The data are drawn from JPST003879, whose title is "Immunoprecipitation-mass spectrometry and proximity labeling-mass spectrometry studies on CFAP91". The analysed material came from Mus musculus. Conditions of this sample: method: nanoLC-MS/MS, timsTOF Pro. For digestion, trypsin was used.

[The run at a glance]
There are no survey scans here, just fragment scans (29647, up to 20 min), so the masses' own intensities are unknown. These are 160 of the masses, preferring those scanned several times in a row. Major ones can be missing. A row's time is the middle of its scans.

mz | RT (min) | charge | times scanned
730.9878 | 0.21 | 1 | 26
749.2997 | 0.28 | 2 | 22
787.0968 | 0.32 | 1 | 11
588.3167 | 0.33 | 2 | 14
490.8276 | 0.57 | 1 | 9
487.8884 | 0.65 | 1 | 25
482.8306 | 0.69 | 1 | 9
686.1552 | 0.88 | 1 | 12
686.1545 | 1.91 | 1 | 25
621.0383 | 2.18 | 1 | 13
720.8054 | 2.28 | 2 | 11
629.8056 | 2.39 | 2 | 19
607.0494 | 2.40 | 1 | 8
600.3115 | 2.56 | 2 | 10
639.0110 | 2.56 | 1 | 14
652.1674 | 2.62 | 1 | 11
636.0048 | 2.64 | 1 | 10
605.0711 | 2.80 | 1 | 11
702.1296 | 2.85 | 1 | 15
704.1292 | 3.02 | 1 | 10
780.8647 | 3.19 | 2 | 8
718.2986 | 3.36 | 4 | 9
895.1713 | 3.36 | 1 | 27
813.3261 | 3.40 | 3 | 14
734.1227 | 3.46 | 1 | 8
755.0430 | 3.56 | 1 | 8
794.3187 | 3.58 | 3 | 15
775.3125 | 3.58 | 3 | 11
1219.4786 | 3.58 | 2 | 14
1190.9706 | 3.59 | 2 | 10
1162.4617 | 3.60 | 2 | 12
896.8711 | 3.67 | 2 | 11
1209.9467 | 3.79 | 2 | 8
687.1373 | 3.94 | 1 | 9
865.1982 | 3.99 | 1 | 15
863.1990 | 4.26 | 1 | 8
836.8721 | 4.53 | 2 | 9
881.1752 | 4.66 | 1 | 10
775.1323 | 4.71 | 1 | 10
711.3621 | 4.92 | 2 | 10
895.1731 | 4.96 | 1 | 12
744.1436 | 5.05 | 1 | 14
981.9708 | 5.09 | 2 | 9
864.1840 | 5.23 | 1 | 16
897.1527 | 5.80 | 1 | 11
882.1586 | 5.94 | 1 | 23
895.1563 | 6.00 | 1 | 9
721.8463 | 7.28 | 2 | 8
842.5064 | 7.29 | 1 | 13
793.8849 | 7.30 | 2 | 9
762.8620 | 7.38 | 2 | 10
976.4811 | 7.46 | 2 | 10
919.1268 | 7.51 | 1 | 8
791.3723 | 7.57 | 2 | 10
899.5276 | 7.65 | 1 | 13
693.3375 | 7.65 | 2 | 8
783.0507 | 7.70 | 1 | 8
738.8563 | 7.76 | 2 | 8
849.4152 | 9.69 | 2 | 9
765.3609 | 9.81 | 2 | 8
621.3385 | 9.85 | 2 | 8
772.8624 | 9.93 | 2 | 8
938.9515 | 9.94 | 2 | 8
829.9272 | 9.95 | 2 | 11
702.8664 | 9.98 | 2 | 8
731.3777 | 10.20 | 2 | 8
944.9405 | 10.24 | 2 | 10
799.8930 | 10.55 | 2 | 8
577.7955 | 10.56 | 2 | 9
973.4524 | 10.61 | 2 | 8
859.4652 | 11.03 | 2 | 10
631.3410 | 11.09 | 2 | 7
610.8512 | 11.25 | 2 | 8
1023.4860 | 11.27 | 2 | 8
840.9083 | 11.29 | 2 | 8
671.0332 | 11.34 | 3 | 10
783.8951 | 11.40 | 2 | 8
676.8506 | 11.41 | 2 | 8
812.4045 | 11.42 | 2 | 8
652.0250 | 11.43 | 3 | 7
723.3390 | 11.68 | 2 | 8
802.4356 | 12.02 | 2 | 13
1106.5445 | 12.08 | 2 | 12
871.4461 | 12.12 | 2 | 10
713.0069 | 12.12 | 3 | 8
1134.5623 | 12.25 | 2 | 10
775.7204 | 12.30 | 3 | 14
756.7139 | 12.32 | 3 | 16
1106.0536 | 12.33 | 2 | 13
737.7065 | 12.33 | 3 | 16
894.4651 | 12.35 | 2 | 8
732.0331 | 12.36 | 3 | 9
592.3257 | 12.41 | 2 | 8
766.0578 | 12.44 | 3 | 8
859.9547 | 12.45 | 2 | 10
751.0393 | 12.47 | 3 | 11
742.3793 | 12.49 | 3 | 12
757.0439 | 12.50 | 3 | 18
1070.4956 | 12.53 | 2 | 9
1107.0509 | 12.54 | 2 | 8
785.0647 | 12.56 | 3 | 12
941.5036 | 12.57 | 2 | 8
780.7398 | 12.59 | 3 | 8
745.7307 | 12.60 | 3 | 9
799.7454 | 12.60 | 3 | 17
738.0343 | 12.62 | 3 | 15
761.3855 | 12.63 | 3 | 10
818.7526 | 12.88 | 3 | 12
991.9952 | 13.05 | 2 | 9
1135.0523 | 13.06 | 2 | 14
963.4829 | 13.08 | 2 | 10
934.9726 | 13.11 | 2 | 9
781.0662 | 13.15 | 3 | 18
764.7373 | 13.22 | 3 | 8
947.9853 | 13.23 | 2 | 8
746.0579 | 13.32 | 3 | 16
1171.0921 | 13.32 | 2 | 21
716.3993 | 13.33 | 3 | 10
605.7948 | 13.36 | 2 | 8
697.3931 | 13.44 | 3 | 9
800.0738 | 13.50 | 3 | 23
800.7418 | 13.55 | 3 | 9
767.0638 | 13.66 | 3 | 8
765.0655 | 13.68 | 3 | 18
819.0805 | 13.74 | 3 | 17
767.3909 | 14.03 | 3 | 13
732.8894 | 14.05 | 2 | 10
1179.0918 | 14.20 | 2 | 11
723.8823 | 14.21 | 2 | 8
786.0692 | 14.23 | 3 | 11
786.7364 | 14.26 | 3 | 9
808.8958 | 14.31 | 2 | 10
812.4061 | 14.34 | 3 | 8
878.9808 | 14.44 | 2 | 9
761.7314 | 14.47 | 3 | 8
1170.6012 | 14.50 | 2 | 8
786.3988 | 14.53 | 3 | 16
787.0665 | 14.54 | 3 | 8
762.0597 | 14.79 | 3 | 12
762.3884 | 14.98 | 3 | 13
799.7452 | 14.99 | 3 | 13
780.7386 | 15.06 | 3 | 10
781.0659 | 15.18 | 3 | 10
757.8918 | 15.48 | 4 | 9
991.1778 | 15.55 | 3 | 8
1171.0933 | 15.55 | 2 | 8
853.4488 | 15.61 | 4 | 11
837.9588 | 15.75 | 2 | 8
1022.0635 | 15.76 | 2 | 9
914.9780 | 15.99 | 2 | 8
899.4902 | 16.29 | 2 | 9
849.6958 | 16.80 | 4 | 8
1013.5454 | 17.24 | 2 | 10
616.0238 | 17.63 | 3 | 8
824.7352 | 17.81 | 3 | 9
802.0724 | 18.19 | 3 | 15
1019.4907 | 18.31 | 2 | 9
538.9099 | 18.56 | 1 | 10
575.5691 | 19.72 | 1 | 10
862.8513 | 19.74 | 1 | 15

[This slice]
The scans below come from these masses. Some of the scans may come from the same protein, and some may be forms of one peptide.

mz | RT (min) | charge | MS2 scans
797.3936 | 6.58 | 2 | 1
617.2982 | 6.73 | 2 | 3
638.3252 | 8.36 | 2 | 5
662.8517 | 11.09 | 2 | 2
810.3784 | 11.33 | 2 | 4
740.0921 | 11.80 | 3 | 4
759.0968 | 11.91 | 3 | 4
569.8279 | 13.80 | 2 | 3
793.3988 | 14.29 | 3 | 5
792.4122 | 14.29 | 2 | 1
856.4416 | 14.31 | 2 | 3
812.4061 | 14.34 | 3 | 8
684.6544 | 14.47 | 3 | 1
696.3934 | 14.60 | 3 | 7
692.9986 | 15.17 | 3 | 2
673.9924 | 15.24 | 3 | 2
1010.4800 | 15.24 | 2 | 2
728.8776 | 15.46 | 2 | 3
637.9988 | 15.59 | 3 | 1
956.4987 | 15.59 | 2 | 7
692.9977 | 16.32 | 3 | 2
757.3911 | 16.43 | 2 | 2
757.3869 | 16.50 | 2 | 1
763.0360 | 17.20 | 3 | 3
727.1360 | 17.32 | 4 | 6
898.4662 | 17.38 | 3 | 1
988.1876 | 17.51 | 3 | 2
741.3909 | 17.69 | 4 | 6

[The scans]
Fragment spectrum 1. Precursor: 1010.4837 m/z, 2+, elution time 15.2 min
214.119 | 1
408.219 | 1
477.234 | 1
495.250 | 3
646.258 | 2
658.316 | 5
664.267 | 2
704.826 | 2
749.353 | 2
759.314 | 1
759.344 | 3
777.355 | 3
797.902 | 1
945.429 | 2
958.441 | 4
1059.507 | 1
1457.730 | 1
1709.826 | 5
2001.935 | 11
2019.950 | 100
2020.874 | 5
Likeliest peptide: FYDHTLSVVNWYSNFK
Estimated probability: 99%
Protein: Cilia- and flagella-associated protein 251 (Cfap251, E9Q743)
Matched peaks:
ion	m/z
y3+	408.219
y4+	495.250
y5+	658.316
y7+	958.441
y12+	1457.730
y13++	797.902
y14+	1709.826
b5+	664.267
b6+	777.355
y4-H2O+	477.234
b5-H2O+	646.258
b6-H2O+	759.344
b8-H2O+	945.429
a6+	749.353
precursor+	2019.950

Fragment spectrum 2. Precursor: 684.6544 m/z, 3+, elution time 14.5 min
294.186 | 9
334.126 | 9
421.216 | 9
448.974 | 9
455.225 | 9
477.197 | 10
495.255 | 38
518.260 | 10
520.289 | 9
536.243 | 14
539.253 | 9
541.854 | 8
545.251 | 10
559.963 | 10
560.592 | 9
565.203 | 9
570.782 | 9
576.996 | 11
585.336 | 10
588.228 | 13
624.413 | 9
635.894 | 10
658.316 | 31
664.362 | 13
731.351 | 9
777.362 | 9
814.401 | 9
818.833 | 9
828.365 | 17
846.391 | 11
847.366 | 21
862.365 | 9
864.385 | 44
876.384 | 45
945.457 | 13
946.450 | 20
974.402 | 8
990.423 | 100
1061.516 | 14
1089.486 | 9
Compared with scan 1, this peptide measures about 31.99 Da heavier. The peaks in common include scan 1's b6+, y4+ and y5+. Moved by the same mass: scan 1's y7+ to 990.423.
Likeliest peptide: FYDHTLSVVNW[+31.9898]YSNFK
Estimated probability: 90%
Protein: Cilia- and flagella-associated protein 251 (Cfap251, E9Q743)
Matched peaks:
ion	m/z
y2+	294.186
y4+	495.255
y5+	658.316
y6+	876.384
y7+	990.423
y8+	1089.486
y8++	545.251
b6+	777.362
b7+	864.385
y8-H2O++	536.243
b7-H2O+	846.391
b8-H2O+	945.457

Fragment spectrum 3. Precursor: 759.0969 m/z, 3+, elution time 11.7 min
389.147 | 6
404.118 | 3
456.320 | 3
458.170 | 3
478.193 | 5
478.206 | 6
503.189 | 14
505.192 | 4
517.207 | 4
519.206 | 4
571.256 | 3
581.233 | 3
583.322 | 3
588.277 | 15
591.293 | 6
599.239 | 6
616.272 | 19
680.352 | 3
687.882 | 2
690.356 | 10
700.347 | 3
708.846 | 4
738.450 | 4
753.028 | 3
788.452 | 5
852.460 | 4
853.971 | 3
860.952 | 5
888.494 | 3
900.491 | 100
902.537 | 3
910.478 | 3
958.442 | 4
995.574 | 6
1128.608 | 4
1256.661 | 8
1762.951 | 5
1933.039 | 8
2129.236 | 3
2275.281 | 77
Likeliest peptide: [+57.0215]-KTLLGPAYGSPIEHAQVLPVK
Estimated probability: 25%
Could also be: K[+57.0215]TLLGPAYGSPIEHAQVLPVK (confidence 5%)
Protein: Cilia- and flagella-associated protein 251 (Cfap251, E9Q743), if the peptide is right
Matched peaks for the first candidate:
ion	m/z
y4+	456.320
y13++	687.882
y17+	1762.951
b7+	738.450
b16++	860.952
b17++	910.478
b18+	1933.039
precursor+	2275.281

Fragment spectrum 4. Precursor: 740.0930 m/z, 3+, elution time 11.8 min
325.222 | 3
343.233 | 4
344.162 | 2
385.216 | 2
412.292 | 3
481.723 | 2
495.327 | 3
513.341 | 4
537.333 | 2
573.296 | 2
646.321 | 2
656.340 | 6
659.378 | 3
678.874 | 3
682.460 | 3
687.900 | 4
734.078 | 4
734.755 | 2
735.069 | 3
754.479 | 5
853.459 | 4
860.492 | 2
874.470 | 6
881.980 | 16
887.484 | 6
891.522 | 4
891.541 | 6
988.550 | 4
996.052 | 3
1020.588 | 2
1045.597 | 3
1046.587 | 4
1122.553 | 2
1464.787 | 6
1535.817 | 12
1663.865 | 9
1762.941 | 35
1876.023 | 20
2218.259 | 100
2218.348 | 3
Likeliest peptide: KTLLGPAYGSPIEHAQVLPVK
Estimated probability: 99%
Protein: Cilia- and flagella-associated protein 251 (Cfap251, E9Q743)
Matched peaks:
ion	m/z
y7+	754.479
y8+	891.541
y9+	1020.588
y12++	659.378
y13++	687.900
y16++	853.459
y20++	1045.597
b3+	343.233
b5+	513.341
b10+	988.550
b14+	1464.787
b15+	1535.817
b16+	1663.865
b17+	1762.941
b17++	881.980
b18+	1876.023
y13-H2O++	678.874
b3-H2O+	325.222
b5-H2O+	495.327
precursor-H2O+++	734.078
precursor+	2218.259

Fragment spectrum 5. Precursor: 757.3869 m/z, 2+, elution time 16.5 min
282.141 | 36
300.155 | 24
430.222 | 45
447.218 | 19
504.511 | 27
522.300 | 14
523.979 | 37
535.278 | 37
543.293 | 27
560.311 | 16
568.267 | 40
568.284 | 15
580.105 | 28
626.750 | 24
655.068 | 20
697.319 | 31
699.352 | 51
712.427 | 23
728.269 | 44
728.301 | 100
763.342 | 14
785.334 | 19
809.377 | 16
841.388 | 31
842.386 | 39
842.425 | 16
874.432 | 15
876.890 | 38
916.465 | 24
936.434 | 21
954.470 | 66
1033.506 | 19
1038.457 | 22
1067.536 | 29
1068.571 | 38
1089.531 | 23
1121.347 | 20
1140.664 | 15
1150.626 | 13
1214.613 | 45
Likeliest peptide: [+57.0215]-ELFLLIC[+57.0215]NSGYK
Estimated probability: 70%
Protein: Cilia- and flagella-associated protein 251 (Cfap251, E9Q743), if the peptide is right
Matched peaks:
ion	m/z
y5+	568.267
y6+	728.301
y7+	841.388
y8+	954.470
y9+	1067.536
y10+	1214.613
b2+	300.155
b3+	447.218
b4+	560.311
b2-H2O+	282.141

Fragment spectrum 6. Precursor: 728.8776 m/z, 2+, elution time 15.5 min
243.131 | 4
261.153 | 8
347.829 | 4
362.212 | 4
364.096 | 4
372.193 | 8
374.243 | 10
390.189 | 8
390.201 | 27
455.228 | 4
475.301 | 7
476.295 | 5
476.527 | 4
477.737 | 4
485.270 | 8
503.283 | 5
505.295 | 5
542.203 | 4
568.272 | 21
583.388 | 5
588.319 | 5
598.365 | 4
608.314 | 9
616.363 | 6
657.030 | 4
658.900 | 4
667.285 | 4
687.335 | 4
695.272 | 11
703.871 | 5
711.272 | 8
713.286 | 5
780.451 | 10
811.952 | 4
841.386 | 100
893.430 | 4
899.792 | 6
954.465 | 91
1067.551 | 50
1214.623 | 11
Likeliest peptide: ELFLLIC[+57.0215]NSGYK
Estimated probability: 90%
Protein: Cilia- and flagella-associated protein 251 (Cfap251, E9Q743)
Matched peaks:
ion	m/z
y5+	568.272
y7+	841.386
y8+	954.465
y8++	477.737
y9+	1067.551
y10+	1214.623
b2+	243.131
b3+	390.201
b4+	503.283
b5+	616.363
y6-NH3+	711.272
b3-H2O+	372.193
b4-H2O+	485.270
b5-H2O+	598.365
a3+	362.212
internal LFL	374.243

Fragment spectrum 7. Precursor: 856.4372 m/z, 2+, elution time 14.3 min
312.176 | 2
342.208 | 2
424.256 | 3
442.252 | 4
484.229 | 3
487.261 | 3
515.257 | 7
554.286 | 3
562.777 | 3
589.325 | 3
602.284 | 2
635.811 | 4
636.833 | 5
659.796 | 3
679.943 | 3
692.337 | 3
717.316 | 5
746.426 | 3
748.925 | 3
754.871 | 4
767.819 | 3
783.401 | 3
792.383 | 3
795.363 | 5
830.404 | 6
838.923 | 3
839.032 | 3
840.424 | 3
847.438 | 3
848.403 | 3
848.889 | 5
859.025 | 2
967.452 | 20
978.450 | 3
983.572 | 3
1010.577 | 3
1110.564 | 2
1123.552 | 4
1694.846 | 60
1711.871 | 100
Likeliest peptide: QSLLFGVHLDSNEPR
Estimated probability: 99%
Protein: Cilia- and flagella-associated protein 251 (Cfap251, E9Q743)
Matched peaks:
ion	m/z
y4+	515.257
y5+	602.284
y6+	717.316
y7+	830.404
y8+	967.452
y8++	484.229
y10+	1123.552
y11++	635.811
b5+	589.325
y14-H2O++	783.401
b4-H2O+	424.256
precursor-H2O++	847.438
precursor+	1711.871

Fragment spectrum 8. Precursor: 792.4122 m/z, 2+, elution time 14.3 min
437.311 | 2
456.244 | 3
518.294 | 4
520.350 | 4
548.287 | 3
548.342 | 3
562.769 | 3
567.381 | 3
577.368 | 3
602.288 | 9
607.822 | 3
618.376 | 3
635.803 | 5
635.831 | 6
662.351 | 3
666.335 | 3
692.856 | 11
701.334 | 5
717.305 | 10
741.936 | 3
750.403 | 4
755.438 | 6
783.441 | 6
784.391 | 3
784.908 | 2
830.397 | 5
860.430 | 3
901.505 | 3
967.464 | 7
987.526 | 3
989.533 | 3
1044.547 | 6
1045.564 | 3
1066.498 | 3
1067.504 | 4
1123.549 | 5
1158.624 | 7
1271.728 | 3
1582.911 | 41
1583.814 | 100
Against scan 7, the neutral mass is about 128.05 Da lighter. Recurring here: that scan's y5+, y6+, y7+, y8+, y10+ and y11++.
Likeliest peptide: SLLFGVHLDSNEPR
Estimated probability: 90%
Protein: Cilia- and flagella-associated protein 251 (Cfap251, E9Q743)
Matched peaks:
ion	m/z
y5+	602.288
y6+	717.305
y7+	830.397
y8+	967.464
y10+	1123.549
y11++	635.803
b5+	518.294
precursor+	1583.814

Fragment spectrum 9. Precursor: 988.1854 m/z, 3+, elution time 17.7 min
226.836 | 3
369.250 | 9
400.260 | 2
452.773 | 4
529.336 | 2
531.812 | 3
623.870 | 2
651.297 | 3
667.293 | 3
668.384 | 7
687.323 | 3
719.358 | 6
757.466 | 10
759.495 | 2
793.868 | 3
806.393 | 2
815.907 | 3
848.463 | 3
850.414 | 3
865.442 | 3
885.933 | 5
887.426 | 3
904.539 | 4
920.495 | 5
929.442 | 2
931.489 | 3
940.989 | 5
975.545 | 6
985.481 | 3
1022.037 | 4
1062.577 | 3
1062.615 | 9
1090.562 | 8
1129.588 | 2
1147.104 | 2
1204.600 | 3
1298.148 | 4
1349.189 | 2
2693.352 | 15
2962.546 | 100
Likeliest peptide: [+57.0215]-LVVWDIHYPSSTSSSAISAFPFIKPR
Estimated probability: 35%
Protein: Cilia- and flagella-associated protein 251 (Cfap251, E9Q743), if the peptide is right
Matched peaks:
ion	m/z
y3+	400.260
y6+	757.466
y7+	904.539
y7++	452.773
y9+	1062.615
y9++	531.812
y11++	623.870
y16++	848.463
y19++	1022.037
y20++	1090.562
y21++	1147.104
y22++	1204.600
y23+++	865.442
y24+	2693.352
b3+	369.250
b7+	920.495
y18-H2O++	931.489
b12-H2O++	719.358
b14-H2O++	806.393
b18-H2O++	985.481
precursor+	2962.546

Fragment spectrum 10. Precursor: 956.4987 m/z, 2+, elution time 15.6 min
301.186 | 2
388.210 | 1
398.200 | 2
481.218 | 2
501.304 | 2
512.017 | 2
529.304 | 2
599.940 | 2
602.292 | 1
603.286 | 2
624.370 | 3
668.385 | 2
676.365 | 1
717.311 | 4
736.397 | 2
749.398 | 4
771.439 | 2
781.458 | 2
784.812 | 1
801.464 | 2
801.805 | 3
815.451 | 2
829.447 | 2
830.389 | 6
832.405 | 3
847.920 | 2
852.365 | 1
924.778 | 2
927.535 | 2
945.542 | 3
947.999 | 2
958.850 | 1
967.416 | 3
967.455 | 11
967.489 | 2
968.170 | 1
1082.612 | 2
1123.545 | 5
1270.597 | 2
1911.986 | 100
Compared with scan 7, the neutral mass is about 200.12 Da heavier. Recurring here: that scan's y5+, y6+, y7+, y8+ and y10+.
Likeliest peptide: SIQSLLFGVHLDSNEPR
Estimated probability: 90%
Protein: Cilia- and flagella-associated protein 251 (Cfap251, E9Q743)
Matched peaks:
ion	m/z
y5+	602.292
y6+	717.311
y7+	830.389
y8+	967.455
y10+	1123.545
y11+	1270.597
b5+	529.304
b9+	945.542
b10+	1082.612
y15-NH3++	847.920
b4-H2O+	398.200
b6-H2O+	624.370
b7-H2O+	771.439
b8-NH3+	829.447
b9-H2O+	927.535
a3+	301.186
a5+	501.304
precursor-NH3++	947.999
precursor+	1911.986

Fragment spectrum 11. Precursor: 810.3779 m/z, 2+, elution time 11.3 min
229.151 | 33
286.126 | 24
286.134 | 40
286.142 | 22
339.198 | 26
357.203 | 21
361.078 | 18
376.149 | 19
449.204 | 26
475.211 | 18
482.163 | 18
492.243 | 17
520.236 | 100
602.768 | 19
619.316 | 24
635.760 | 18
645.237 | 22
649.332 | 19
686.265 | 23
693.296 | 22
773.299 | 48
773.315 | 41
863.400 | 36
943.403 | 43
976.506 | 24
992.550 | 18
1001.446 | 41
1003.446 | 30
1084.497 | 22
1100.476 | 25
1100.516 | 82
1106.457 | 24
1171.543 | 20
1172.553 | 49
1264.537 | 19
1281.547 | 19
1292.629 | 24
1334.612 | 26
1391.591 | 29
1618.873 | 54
Likeliest peptide: DAVYAVSC[+57.0215]HPYQPL
Estimated probability: 99%
Protein: Cilia- and flagella-associated protein 251 (Cfap251, E9Q743)
Matched peaks:
ion	m/z
y2+	229.151
y8+	1001.446
y9+	1100.516
y10+	1171.543
y11+	1334.612
b3+	286.142
b4+	449.204
b5+	520.236
b6+	619.316
b9+	1003.446
b10+	1100.476
b12+	1391.591
y3-H2O+	339.198
a5+	492.243

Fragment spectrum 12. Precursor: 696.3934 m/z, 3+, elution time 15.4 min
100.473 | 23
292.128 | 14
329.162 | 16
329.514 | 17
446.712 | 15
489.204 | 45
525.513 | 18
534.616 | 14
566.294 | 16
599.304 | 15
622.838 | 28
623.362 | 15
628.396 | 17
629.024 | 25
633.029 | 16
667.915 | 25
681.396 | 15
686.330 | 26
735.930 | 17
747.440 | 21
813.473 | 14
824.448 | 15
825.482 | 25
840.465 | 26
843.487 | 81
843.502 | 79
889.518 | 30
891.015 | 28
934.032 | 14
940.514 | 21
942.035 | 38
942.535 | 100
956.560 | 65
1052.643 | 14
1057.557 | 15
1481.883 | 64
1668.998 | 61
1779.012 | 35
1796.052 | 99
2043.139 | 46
Likeliest peptide: [+57.0215]-FSQSVFHLKLPQVLSATK
Estimated probability: 35%
Protein: Cilia- and flagella-associated protein 251 (Cfap251, E9Q743), if the peptide is right
Matched peaks:
ion	m/z
y8+	843.487
y9+	956.560
y12++	667.915
y13+	1481.883
y16+	1796.052
y17++	942.035
b2+	292.128
b9++	566.294
b10++	622.838
y8-H2O+	825.482
y16-NH3+	1779.012
y16-H2O++	889.518
b4-H2O+	489.204

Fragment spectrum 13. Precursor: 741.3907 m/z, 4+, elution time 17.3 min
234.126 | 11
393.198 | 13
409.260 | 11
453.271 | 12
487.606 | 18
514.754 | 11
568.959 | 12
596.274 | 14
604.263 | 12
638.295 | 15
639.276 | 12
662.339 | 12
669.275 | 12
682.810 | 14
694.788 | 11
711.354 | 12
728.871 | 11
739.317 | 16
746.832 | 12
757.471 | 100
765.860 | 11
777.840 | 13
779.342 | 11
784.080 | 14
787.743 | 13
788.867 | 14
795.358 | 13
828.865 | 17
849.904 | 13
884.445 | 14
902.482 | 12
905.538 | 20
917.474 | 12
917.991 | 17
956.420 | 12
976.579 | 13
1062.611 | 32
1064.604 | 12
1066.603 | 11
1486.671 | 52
Likeliest peptide: [+57.0215]-LVVWDIHYPSSTSSSAISAFPFIKPR
Estimated probability: 25%
Could also be: LVVWDIH[+57.0215]YPSSTSSSAISAFPFIKPR (confidence 10%)
Protein: Cilia- and flagella-associated protein 251 (Cfap251, E9Q743), if the peptide is right
Matched peaks for the first candidate:
ion	m/z
y6+	757.471
y9+	1062.611
b7-H2O+	902.482
b15-H2O++	849.904

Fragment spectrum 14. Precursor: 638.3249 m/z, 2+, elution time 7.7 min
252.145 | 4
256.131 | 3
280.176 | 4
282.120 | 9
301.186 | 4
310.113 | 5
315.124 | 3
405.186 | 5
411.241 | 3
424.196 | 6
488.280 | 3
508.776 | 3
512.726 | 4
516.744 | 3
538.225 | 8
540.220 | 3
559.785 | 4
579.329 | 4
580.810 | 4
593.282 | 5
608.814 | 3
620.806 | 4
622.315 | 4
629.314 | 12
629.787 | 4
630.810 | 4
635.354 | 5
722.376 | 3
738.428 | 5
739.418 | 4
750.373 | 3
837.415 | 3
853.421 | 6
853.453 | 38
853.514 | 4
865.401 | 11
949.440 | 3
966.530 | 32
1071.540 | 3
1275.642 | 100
Likeliest peptide: DH[+57.0215]LDVLDVHR
Estimated probability: 70%
Protein: Cilia- and flagella-associated protein 251 (Cfap251, E9Q743), if the peptide is right
Matched peaks:
ion	m/z
y3+	411.241
y6+	738.428
y7+	853.453
y8+	966.530
y9++	580.810
b2+	310.113
b4+	538.225
b6+	750.373
b7+	865.401
b3-H2O+	405.186
b7-H2O++	424.196
a2+	282.120
a6+	722.376
precursor-H2O++	629.314
precursor+	1275.642

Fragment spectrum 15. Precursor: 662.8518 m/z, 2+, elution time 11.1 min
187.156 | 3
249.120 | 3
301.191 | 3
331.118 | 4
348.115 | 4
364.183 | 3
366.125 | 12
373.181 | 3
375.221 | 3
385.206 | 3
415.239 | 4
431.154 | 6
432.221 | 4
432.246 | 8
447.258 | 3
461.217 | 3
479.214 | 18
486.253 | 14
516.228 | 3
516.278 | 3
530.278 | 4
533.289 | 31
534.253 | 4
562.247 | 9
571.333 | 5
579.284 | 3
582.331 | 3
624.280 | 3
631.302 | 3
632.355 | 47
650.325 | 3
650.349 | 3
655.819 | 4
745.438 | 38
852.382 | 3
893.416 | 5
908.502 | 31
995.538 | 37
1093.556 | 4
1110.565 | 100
Likeliest peptide: TIDSYIVTGDIK
Estimated probability: 99%
Protein: Cilia- and flagella-associated protein 251 (Cfap251, E9Q743)
Matched peaks:
ion	m/z
y3+	375.221
y4+	432.246
y5+	533.289
y6+	632.355
y7+	745.438
y8+	908.502
y9+	995.538
y10+	1110.565
b5-H2O+	562.247
internal DSY-H2O	348.115
internal SYI	364.183
internal DSY	366.125

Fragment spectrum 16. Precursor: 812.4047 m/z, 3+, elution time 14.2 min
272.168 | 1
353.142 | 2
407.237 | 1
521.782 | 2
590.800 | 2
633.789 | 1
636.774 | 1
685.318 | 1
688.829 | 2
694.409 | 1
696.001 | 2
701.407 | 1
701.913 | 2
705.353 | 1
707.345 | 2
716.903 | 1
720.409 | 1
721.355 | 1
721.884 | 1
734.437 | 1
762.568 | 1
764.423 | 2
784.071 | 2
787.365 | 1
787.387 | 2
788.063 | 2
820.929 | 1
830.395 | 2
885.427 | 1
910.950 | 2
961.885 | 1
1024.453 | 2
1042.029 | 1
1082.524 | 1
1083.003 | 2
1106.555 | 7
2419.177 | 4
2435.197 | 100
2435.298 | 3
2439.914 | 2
Likeliest peptide: SHQNSIQSLLFGVH[+57.0215]LDSNEPR
Estimated probability: 35%
Protein: Cilia- and flagella-associated protein 251 (Cfap251, E9Q743), if the peptide is right
Matched peaks:
ion	m/z
y2+	272.168
y7+	830.395
y10++	590.800
y14++	820.929
y18++	1042.029
b19++	1082.524
precursor+	2435.197

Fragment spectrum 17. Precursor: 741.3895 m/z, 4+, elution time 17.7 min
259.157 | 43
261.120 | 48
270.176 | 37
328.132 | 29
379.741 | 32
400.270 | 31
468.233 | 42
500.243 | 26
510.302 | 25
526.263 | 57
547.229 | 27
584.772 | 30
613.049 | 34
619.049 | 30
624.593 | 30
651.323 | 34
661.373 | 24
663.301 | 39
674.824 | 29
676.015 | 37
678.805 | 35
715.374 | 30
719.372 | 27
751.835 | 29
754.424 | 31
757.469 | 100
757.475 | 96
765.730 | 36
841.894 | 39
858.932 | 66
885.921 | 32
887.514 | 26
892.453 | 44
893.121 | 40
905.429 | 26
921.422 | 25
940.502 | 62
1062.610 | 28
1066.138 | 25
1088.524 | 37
Likeliest peptide: [+57.0215]-LVVWDIHYPSSTSSSAISAFPFIKPR
Estimated probability: 30%
Protein: Cilia- and flagella-associated protein 251 (Cfap251, E9Q743), if the peptide is right
Matched peaks:
ion	m/z
y3+	400.270
y6+	757.469
y9+	1062.610
y14++	754.424
y18++	940.502
b2+	270.176
b15++	858.932
y7-NH3+	887.514
b12-H2O++	719.372

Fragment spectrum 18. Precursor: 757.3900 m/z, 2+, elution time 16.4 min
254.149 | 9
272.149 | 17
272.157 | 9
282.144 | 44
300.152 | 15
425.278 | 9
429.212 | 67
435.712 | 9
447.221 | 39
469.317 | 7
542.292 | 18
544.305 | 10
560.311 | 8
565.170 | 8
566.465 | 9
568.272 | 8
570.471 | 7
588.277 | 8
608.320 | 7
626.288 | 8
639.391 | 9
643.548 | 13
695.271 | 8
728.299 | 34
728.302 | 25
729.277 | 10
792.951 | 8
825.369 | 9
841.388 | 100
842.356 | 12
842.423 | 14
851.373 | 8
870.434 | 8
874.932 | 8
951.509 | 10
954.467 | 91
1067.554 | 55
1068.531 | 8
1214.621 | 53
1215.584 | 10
Likeliest peptide: [+57.0215]-ELFLLIC[+57.0215]NSGYK
Estimated probability: 35%
Could also be: E[+57.0215]LFLLIC[+57.0215]NSGYK (confidence 25%)
Protein: Cilia- and flagella-associated protein 251 (Cfap251, E9Q743), if the peptide is right
Matched peaks for the first candidate:
ion	m/z
y5+	568.272
y6+	728.302
y7+	841.388
y8+	954.467
y9+	1067.554
y10+	1214.621
b2+	300.152
b3+	447.221
b4+	560.311
b2-H2O+	282.144
b3-H2O+	429.212
b4-H2O+	542.292
a2+	272.157

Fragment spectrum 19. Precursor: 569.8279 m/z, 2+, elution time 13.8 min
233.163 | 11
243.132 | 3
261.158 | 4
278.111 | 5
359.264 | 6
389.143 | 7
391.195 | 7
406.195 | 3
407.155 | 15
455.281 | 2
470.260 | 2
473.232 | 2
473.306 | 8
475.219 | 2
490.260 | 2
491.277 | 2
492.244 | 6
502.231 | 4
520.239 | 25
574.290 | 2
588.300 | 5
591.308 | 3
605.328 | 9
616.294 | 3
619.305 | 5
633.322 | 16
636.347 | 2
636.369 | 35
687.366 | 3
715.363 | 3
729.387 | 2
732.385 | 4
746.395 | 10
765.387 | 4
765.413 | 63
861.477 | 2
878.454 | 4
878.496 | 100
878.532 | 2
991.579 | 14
Likeliest peptide: FLIEYNLVK
Estimated probability: 99%
Protein: Cilia- and flagella-associated protein 251 (Cfap251, E9Q743)
Matched peaks:
ion	m/z
y3+	359.264
y4+	473.306
y5+	636.369
y6+	765.413
y7+	878.496
y8+	991.579
b2+	261.158
y7-NH3+	861.477
a2+	233.163
internal IE	243.132
internal YN	278.111
internal EYN-H2O	389.143
internal YNL	391.195
internal IEY	406.195
internal EYN	407.155
internal IEYN	520.239

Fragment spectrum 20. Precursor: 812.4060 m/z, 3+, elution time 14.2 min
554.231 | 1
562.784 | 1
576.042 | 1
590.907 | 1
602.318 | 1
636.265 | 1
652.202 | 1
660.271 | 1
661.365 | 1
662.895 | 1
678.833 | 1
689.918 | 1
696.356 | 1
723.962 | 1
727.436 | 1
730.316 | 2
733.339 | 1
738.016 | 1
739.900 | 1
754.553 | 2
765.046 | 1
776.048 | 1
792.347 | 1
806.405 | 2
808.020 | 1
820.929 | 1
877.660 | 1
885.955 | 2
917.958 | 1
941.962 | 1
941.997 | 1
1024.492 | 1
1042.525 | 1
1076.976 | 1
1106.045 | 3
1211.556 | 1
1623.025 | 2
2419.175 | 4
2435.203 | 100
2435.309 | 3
Likeliest peptide: SHQNSIQSLLFGVH[+57.0215]LDSNEPR
Estimated probability: 25%
Could also be: SHQNSIQSLLFGVHLD[+57.0215]SNEPR (confidence 5%); SHQNSIQSLLFGVHLDSNE[+57.0215]PR (confidence 5%)
Protein: Cilia- and flagella-associated protein 251 (Cfap251, E9Q743), if the peptide is right
Matched peaks for the first candidate:
ion	m/z
y8+	1024.492
y14++	820.929
y19++	1106.045
b5+	554.231
precursor-H2O+++	806.405
precursor+	2435.203

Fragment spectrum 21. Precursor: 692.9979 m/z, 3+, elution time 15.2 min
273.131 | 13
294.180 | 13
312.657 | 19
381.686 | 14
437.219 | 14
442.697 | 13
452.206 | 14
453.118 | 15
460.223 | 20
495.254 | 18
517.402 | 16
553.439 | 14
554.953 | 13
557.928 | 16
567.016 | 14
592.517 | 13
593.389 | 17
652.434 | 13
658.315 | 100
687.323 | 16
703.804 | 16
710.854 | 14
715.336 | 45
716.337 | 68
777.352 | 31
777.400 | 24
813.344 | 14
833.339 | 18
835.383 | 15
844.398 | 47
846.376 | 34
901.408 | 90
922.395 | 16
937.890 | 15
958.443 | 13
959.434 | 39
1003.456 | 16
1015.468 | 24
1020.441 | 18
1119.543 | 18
Likeliest peptide: unassigned

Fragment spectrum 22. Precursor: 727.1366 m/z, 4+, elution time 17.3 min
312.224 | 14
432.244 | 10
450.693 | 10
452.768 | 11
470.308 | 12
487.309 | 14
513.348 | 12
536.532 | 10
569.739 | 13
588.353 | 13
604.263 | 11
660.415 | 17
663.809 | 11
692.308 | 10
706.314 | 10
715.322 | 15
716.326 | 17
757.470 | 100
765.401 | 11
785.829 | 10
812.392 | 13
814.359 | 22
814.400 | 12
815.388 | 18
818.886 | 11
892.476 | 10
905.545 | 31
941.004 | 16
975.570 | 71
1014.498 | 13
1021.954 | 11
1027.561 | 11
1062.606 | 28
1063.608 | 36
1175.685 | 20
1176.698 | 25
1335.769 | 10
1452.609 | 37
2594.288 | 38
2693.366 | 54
Likeliest peptide: LVVWDIHYPSSTSSSAISAFPFIKPR
Estimated probability: 90%
Protein: Cilia- and flagella-associated protein 251 (Cfap251, E9Q743)
Matched peaks:
ion	m/z
y4+	513.348
y5+	660.415
y6+	757.470
y7++	452.768
y8+	975.570
y9+	1062.606
y10+	1175.685
y10++	588.353
y23+	2594.288
y24+	2693.366
b3+	312.224
b7++	432.244
y9+ isotope	1063.608
y10+ isotope	1176.698

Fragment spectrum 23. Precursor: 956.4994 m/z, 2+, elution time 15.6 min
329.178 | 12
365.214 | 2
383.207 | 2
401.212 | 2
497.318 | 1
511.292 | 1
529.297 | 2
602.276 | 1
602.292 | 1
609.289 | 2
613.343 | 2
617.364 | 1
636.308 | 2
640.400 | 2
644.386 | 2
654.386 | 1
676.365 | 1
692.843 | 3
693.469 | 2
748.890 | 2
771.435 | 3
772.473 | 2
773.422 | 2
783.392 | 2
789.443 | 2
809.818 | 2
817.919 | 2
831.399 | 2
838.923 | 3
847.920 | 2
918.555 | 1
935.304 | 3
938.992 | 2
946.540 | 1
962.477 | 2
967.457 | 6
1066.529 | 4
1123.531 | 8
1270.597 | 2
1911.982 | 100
The same precursor as scan 10 and at about the same time. The peaks in common include that scan's b5+, y5+, y8+, y10+ and y11+.
Likeliest peptide: SIQSLLFGVHLDSNEPR
Estimated probability: 99%
Protein: Cilia- and flagella-associated protein 251 (Cfap251, E9Q743)
Matched peaks:
ion	m/z
y3+	401.212
y5+	602.292
y8+	967.457
y9+	1066.529
y10+	1123.531
y11+	1270.597
y13++	748.890
b3+	329.178
b5+	529.297
b7+	789.443
y3-H2O+	383.207
y14-H2O++	783.392
y15-NH3++	847.920
b5-H2O+	511.292
b7-H2O+	771.435
precursor+	1911.982

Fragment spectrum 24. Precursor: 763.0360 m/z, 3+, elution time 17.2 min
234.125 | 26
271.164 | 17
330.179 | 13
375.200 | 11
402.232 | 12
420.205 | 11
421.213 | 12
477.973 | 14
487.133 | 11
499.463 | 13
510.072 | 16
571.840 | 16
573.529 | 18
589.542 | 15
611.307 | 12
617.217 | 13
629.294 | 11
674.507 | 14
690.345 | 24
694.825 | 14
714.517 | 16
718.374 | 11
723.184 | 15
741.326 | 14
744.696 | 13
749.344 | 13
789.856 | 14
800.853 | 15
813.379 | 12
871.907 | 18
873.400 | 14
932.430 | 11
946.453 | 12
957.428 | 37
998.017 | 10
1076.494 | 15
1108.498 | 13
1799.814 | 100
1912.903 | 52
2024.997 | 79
Likeliest peptide: NFIIGTFDATVYHM[+57.0215]TVDGTK
Estimated probability: 20%
Could also be: NFIIGTFDATVYH[+57.0215]MTVDGTK (confidence 15%)
Protein: Cilia- and flagella-associated protein 251 (Cfap251, E9Q743), if the peptide is right
Matched peaks for the first candidate:
ion	m/z
y4+	420.205
y9+	1108.498
y15++	871.907
y16+	1799.814
y17+	1912.903
b3+	375.200
a2+	234.125

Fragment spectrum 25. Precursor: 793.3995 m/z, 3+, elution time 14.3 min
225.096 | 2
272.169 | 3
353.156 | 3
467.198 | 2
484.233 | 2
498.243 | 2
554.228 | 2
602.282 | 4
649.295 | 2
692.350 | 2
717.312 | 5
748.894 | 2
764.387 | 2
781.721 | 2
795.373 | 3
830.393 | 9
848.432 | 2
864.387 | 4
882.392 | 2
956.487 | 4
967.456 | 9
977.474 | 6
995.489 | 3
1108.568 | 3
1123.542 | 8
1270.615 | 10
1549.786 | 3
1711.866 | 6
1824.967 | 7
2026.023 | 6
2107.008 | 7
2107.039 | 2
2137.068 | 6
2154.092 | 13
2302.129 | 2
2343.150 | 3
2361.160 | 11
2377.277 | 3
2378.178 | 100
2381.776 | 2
Relative to scan 23, the neutral mass is about 466.19 Da heavier. The peaks in common include that scan's y5+, y8+, y10+, y11+ and y13++. Moved by the same mass: scan 23's b3+ to 795.373 (b7+ here), b5+ to 995.489 (b9+ here).
Likeliest peptide: SHQNSIQSLLFGVHLDSNEPR
Estimated probability: 99%
Protein: Cilia- and flagella-associated protein 251 (Cfap251, E9Q743)
Matched peaks:
ion	m/z
y2+	272.169
y5+	602.282
y6+	717.312
y7+	830.393
y8+	967.456
y8++	484.233
y10+	1123.542
y11+	1270.615
y12++	692.350
y13++	748.894
y15+	1711.866
y16+	1824.967
y17++	956.487
y18+	2026.023
y19+	2154.092
y20+++	764.387
b2+	225.096
b3+	353.156
b4+	467.198
b5+	554.228
b7+	795.373
b8+	882.392
b9+	995.489
b9++	498.243
b10+	1108.568
b19+	2107.008
y19-NH3+	2137.068
b6-H2O+	649.295
b8-H2O+	864.387
b9-H2O+	977.474
precursor+	2378.178

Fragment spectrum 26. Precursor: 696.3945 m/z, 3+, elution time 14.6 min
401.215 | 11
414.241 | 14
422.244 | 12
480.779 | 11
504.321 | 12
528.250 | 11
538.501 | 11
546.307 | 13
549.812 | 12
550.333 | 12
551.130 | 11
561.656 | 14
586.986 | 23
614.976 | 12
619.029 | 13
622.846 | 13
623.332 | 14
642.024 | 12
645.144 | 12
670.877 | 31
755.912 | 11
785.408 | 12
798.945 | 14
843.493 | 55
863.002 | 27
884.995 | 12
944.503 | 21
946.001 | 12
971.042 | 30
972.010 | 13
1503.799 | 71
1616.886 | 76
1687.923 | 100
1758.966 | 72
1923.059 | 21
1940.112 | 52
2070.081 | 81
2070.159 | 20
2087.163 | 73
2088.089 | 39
Likeliest peptide: FSQSVFH[+57.0215]LKLPQVLSATK
Estimated probability: 20%
Could also be: [+57.0215]-FSQSVFHLKLPQVLSATK (confidence 10%)
Protein: Cilia- and flagella-associated protein 251 (Cfap251, E9Q743), if the peptide is right
Matched peaks for the first candidate:
ion	m/z
y8+	843.493
y8++	422.244
y15++	863.002
y17+	1940.112
b10++	622.846
b15++	884.995
b17++	971.042
b17-H2O+	1923.059
precursor+	2087.163

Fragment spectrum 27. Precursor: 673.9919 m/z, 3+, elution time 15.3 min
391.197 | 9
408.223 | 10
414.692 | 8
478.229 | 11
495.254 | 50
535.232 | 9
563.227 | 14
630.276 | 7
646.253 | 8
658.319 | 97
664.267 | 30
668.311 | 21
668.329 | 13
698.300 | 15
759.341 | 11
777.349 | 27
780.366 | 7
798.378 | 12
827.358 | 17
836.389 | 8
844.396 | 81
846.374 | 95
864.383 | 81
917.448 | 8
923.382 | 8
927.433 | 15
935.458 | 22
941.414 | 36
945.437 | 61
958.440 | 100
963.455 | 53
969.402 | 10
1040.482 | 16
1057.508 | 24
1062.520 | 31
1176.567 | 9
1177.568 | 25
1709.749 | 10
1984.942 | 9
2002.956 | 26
Same neutral mass as scan 1, in a different charge state and at about the same time. Recurring here: scan 1's b5+, b6+, y3+, y4+, y5+ and y7+.
Likeliest peptide: FYDHTLSVVNWYSNFK
Estimated probability: 99%
Protein: Cilia- and flagella-associated protein 251 (Cfap251, E9Q743)
Matched peaks:
ion	m/z
y3+	408.223
y4+	495.254
y5+	658.319
y6+	844.396
y7+	958.440
y8+	1057.508
b4+	563.227
b5+	664.267
b6+	777.349
b7+	864.383
b8+	963.455
b9+	1062.520
b10+	1176.567
y3-NH3+	391.197
y4-NH3+	478.229
y7-NH3+	941.414
y8-NH3+	1040.482
b5-H2O+	646.253
b6-H2O+	759.341
b7-H2O+	846.374
b8-H2O+	945.437
b14-NH3+	1709.749
a4+	535.232
a7+	836.389
a8+	935.458
precursor-NH3+++	668.311

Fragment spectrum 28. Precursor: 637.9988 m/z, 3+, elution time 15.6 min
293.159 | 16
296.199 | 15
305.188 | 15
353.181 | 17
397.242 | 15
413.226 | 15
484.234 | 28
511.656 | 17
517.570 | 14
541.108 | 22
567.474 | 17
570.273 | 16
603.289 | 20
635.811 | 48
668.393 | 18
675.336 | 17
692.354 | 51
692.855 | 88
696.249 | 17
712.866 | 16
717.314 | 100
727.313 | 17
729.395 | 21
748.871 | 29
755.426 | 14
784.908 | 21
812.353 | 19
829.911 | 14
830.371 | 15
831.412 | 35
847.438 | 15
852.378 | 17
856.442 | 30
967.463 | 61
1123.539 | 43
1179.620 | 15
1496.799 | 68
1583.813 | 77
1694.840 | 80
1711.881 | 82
Same neutral mass as scan 10, at another charge and at about the same time. Shared peaks include that scan's y6+, y8+ and y10+.
Likeliest peptide: SIQSLLFGVHLDSNEPR
Estimated probability: 99%
Protein: Cilia- and flagella-associated protein 251 (Cfap251, E9Q743)
Matched peaks:
ion	m/z
y6+	717.314
y8+	967.463
y8++	484.234
y10+	1123.539
y11++	635.811
y12++	692.354
y13+	1496.799
y14+	1583.813
y15+	1711.881
y15++	856.442
y15-NH3+	1694.840
y15-H2O++	847.438

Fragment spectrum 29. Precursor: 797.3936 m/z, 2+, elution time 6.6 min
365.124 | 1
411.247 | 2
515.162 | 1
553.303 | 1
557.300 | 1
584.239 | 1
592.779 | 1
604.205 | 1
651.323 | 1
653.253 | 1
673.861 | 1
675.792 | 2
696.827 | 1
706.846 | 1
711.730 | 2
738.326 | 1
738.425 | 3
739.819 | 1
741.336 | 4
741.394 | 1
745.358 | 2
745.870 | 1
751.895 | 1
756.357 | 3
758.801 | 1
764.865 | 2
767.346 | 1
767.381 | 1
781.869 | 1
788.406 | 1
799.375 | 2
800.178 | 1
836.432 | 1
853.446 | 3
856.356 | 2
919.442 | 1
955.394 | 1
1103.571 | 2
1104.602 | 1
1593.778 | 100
Likeliest peptide: SC[+57.0215]KDHLDVLDVHR
Estimated probability: 90%
Protein: Cilia- and flagella-associated protein 251 (Cfap251, E9Q743)
Matched peaks:
ion	m/z
y3+	411.247
y6+	738.425
y7+	853.446
y11++	673.861
b6+	741.336
b7+	856.356
y7-NH3+	836.432
y12-NH3++	745.358
precursor+	1593.778

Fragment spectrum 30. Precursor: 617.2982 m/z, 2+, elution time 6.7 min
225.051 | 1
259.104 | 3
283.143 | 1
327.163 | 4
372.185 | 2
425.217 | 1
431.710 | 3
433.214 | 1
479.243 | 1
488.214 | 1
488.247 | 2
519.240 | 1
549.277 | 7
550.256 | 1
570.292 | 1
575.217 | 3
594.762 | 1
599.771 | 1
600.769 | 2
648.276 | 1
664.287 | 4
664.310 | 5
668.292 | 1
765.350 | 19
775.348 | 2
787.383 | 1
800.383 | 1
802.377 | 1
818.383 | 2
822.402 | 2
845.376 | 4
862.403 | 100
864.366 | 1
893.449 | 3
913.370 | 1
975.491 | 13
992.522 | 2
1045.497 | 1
Likeliest peptide: [+57.0215]-SNLPTDC[+57.0215]TLR
Estimated probability: 65%
Protein: Cilia- and flagella-associated protein 251 (Cfap251, E9Q743), if the peptide is right
Matched peaks:
ion	m/z
y4+	549.277
y5+	664.310
y6+	765.350
y7+	862.403
y7++	431.710
y8+	975.491
y8++	488.247
b2+	259.104
b3+	372.185
b5+	570.292
y7-NH3+	845.376
y8-H2O++	479.243
b6-NH3+	668.292

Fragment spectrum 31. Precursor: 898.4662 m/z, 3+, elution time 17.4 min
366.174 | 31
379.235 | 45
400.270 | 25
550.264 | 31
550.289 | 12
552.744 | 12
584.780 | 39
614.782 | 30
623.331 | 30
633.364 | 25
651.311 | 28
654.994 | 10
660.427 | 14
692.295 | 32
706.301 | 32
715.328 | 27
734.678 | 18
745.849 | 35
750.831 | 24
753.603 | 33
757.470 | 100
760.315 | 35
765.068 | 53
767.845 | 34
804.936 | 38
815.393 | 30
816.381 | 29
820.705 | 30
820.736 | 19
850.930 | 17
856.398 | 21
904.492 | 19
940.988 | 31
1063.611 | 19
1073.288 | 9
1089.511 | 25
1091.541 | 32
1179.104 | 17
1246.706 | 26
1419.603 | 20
Likeliest peptide: VWDIHYPSSTSSSAISAFPFIKPR
Estimated probability: 55%
Protein: Cilia- and flagella-associated protein 251 (Cfap251, E9Q743), if the peptide is right
Matched peaks:
ion	m/z
y3+	400.270
y5+	660.427
y6+	757.470
y6++	379.235
y11+	1246.706
y15++	804.936
y21+++	765.068
b5+	651.311
b15++	816.381
b10-H2O++	584.780
b13-H2O++	715.328
b14-H2O++	750.831
a5+	623.331
internal DIH	366.174

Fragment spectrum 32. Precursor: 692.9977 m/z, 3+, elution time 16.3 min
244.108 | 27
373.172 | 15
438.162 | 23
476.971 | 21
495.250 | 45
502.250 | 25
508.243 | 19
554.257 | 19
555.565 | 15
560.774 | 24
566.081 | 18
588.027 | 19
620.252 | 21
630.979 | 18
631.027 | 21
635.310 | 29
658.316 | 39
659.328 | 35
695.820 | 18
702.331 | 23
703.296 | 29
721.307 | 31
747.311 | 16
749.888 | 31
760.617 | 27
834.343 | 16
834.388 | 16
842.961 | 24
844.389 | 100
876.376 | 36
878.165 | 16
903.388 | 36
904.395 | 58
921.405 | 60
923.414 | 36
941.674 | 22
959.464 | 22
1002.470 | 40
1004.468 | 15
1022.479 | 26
Likeliest peptide: [+57.0215]-FYDHTLSVVNWYSNFK
Estimated probability: 35%
Protein: Cilia- and flagella-associated protein 251 (Cfap251, E9Q743), if the peptide is right
Matched peaks:
ion	m/z
y4+	495.250
y5+	658.316
y6+	844.389
b4+	620.252
b5+	721.307
b6+	834.388
b7+	921.405
b5-H2O+	703.296
b7-H2O+	903.388
b8-H2O+	1002.470

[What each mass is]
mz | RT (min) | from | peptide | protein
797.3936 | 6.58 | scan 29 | SC[+57.0215]KDHLDVLDVHR | Cfap251
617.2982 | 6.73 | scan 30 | [+57.0215]-SNLPTDC[+57.0215]TLR (uncertain) | Cfap251, if the peptide is right
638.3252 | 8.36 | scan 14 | DH[+57.0215]LDVLDVHR (uncertain) | Cfap251, if the peptide is right
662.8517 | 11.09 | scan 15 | TIDSYIVTGDIK | Cfap251
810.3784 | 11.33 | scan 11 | DAVYAVSC[+57.0215]HPYQPL | Cfap251
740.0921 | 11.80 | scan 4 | KTLLGPAYGSPIEHAQVLPVK | Cfap251
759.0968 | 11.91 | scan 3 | [+57.0215]-KTLLGPAYGSPIEHAQVLPVK (only a guess) | Cfap251, if the peptide is right
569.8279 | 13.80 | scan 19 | FLIEYNLVK | Cfap251
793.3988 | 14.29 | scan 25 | SHQNSIQSLLFGVHLDSNEPR | Cfap251
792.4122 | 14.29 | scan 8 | SLLFGVHLDSNEPR | Cfap251
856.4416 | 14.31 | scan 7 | QSLLFGVHLDSNEPR | Cfap251
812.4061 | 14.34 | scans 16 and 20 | SHQNSIQSLLFGVH[+57.0215]LDSNEPR (only a guess) | Cfap251, if the peptide is right
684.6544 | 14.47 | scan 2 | FYDHTLSVVNW[+31.9898]YSNFK | Cfap251
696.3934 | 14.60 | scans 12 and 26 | [+57.0215]-FSQSVFHLKLPQVLSATK (only a guess) | Cfap251, if the peptide is right
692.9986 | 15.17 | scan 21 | not assigned | -
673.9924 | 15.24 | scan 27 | FYDHTLSVVNWYSNFK | Cfap251
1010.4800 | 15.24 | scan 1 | FYDHTLSVVNWYSNFK | Cfap251
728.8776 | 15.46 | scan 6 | ELFLLIC[+57.0215]NSGYK | Cfap251
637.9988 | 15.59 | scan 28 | SIQSLLFGVHLDSNEPR | Cfap251
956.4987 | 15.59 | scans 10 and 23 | SIQSLLFGVHLDSNEPR | Cfap251
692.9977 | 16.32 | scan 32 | [+57.0215]-FYDHTLSVVNWYSNFK (only a guess) | Cfap251, if the peptide is right
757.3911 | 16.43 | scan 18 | [+57.0215]-ELFLLIC[+57.0215]NSGYK (only a guess) | Cfap251, if the peptide is right
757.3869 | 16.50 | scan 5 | [+57.0215]-ELFLLIC[+57.0215]NSGYK (uncertain) | Cfap251, if the peptide is right
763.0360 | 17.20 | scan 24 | NFIIGTFDATVYHM[+57.0215]TVDGTK (only a guess) | Cfap251, if the peptide is right
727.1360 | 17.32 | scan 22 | LVVWDIHYPSSTSSSAISAFPFIKPR | Cfap251
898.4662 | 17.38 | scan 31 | VWDIHYPSSTSSSAISAFPFIKPR (uncertain) | Cfap251, if the peptide is right
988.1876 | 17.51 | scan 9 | [+57.0215]-LVVWDIHYPSSTSSSAISAFPFIKPR (only a guess) | Cfap251, if the peptide is right
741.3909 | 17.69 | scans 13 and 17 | [+57.0215]-LVVWDIHYPSSTSSSAISAFPFIKPR (only a guess) | Cfap251, if the peptide is right

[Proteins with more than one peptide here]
- Scans 1, 2, 4, 6, 7, 8, 10, 11, 15, 19, 22, 23, 25, 27, 28 and 29: 12 peptides of Cilia- and flagella-associated protein 251 (Cfap251, E9Q743). These scans cover residues 619-644, 659-670, 675-690, 757-770, 889-909, 918-939, 958-969 and 982-1002 of its 1299 residues. Scans 3, 5, 9, 12, 13, 14, 16, 17, 18, 20, 24, 26, 30, 31 and 32 may belong here too.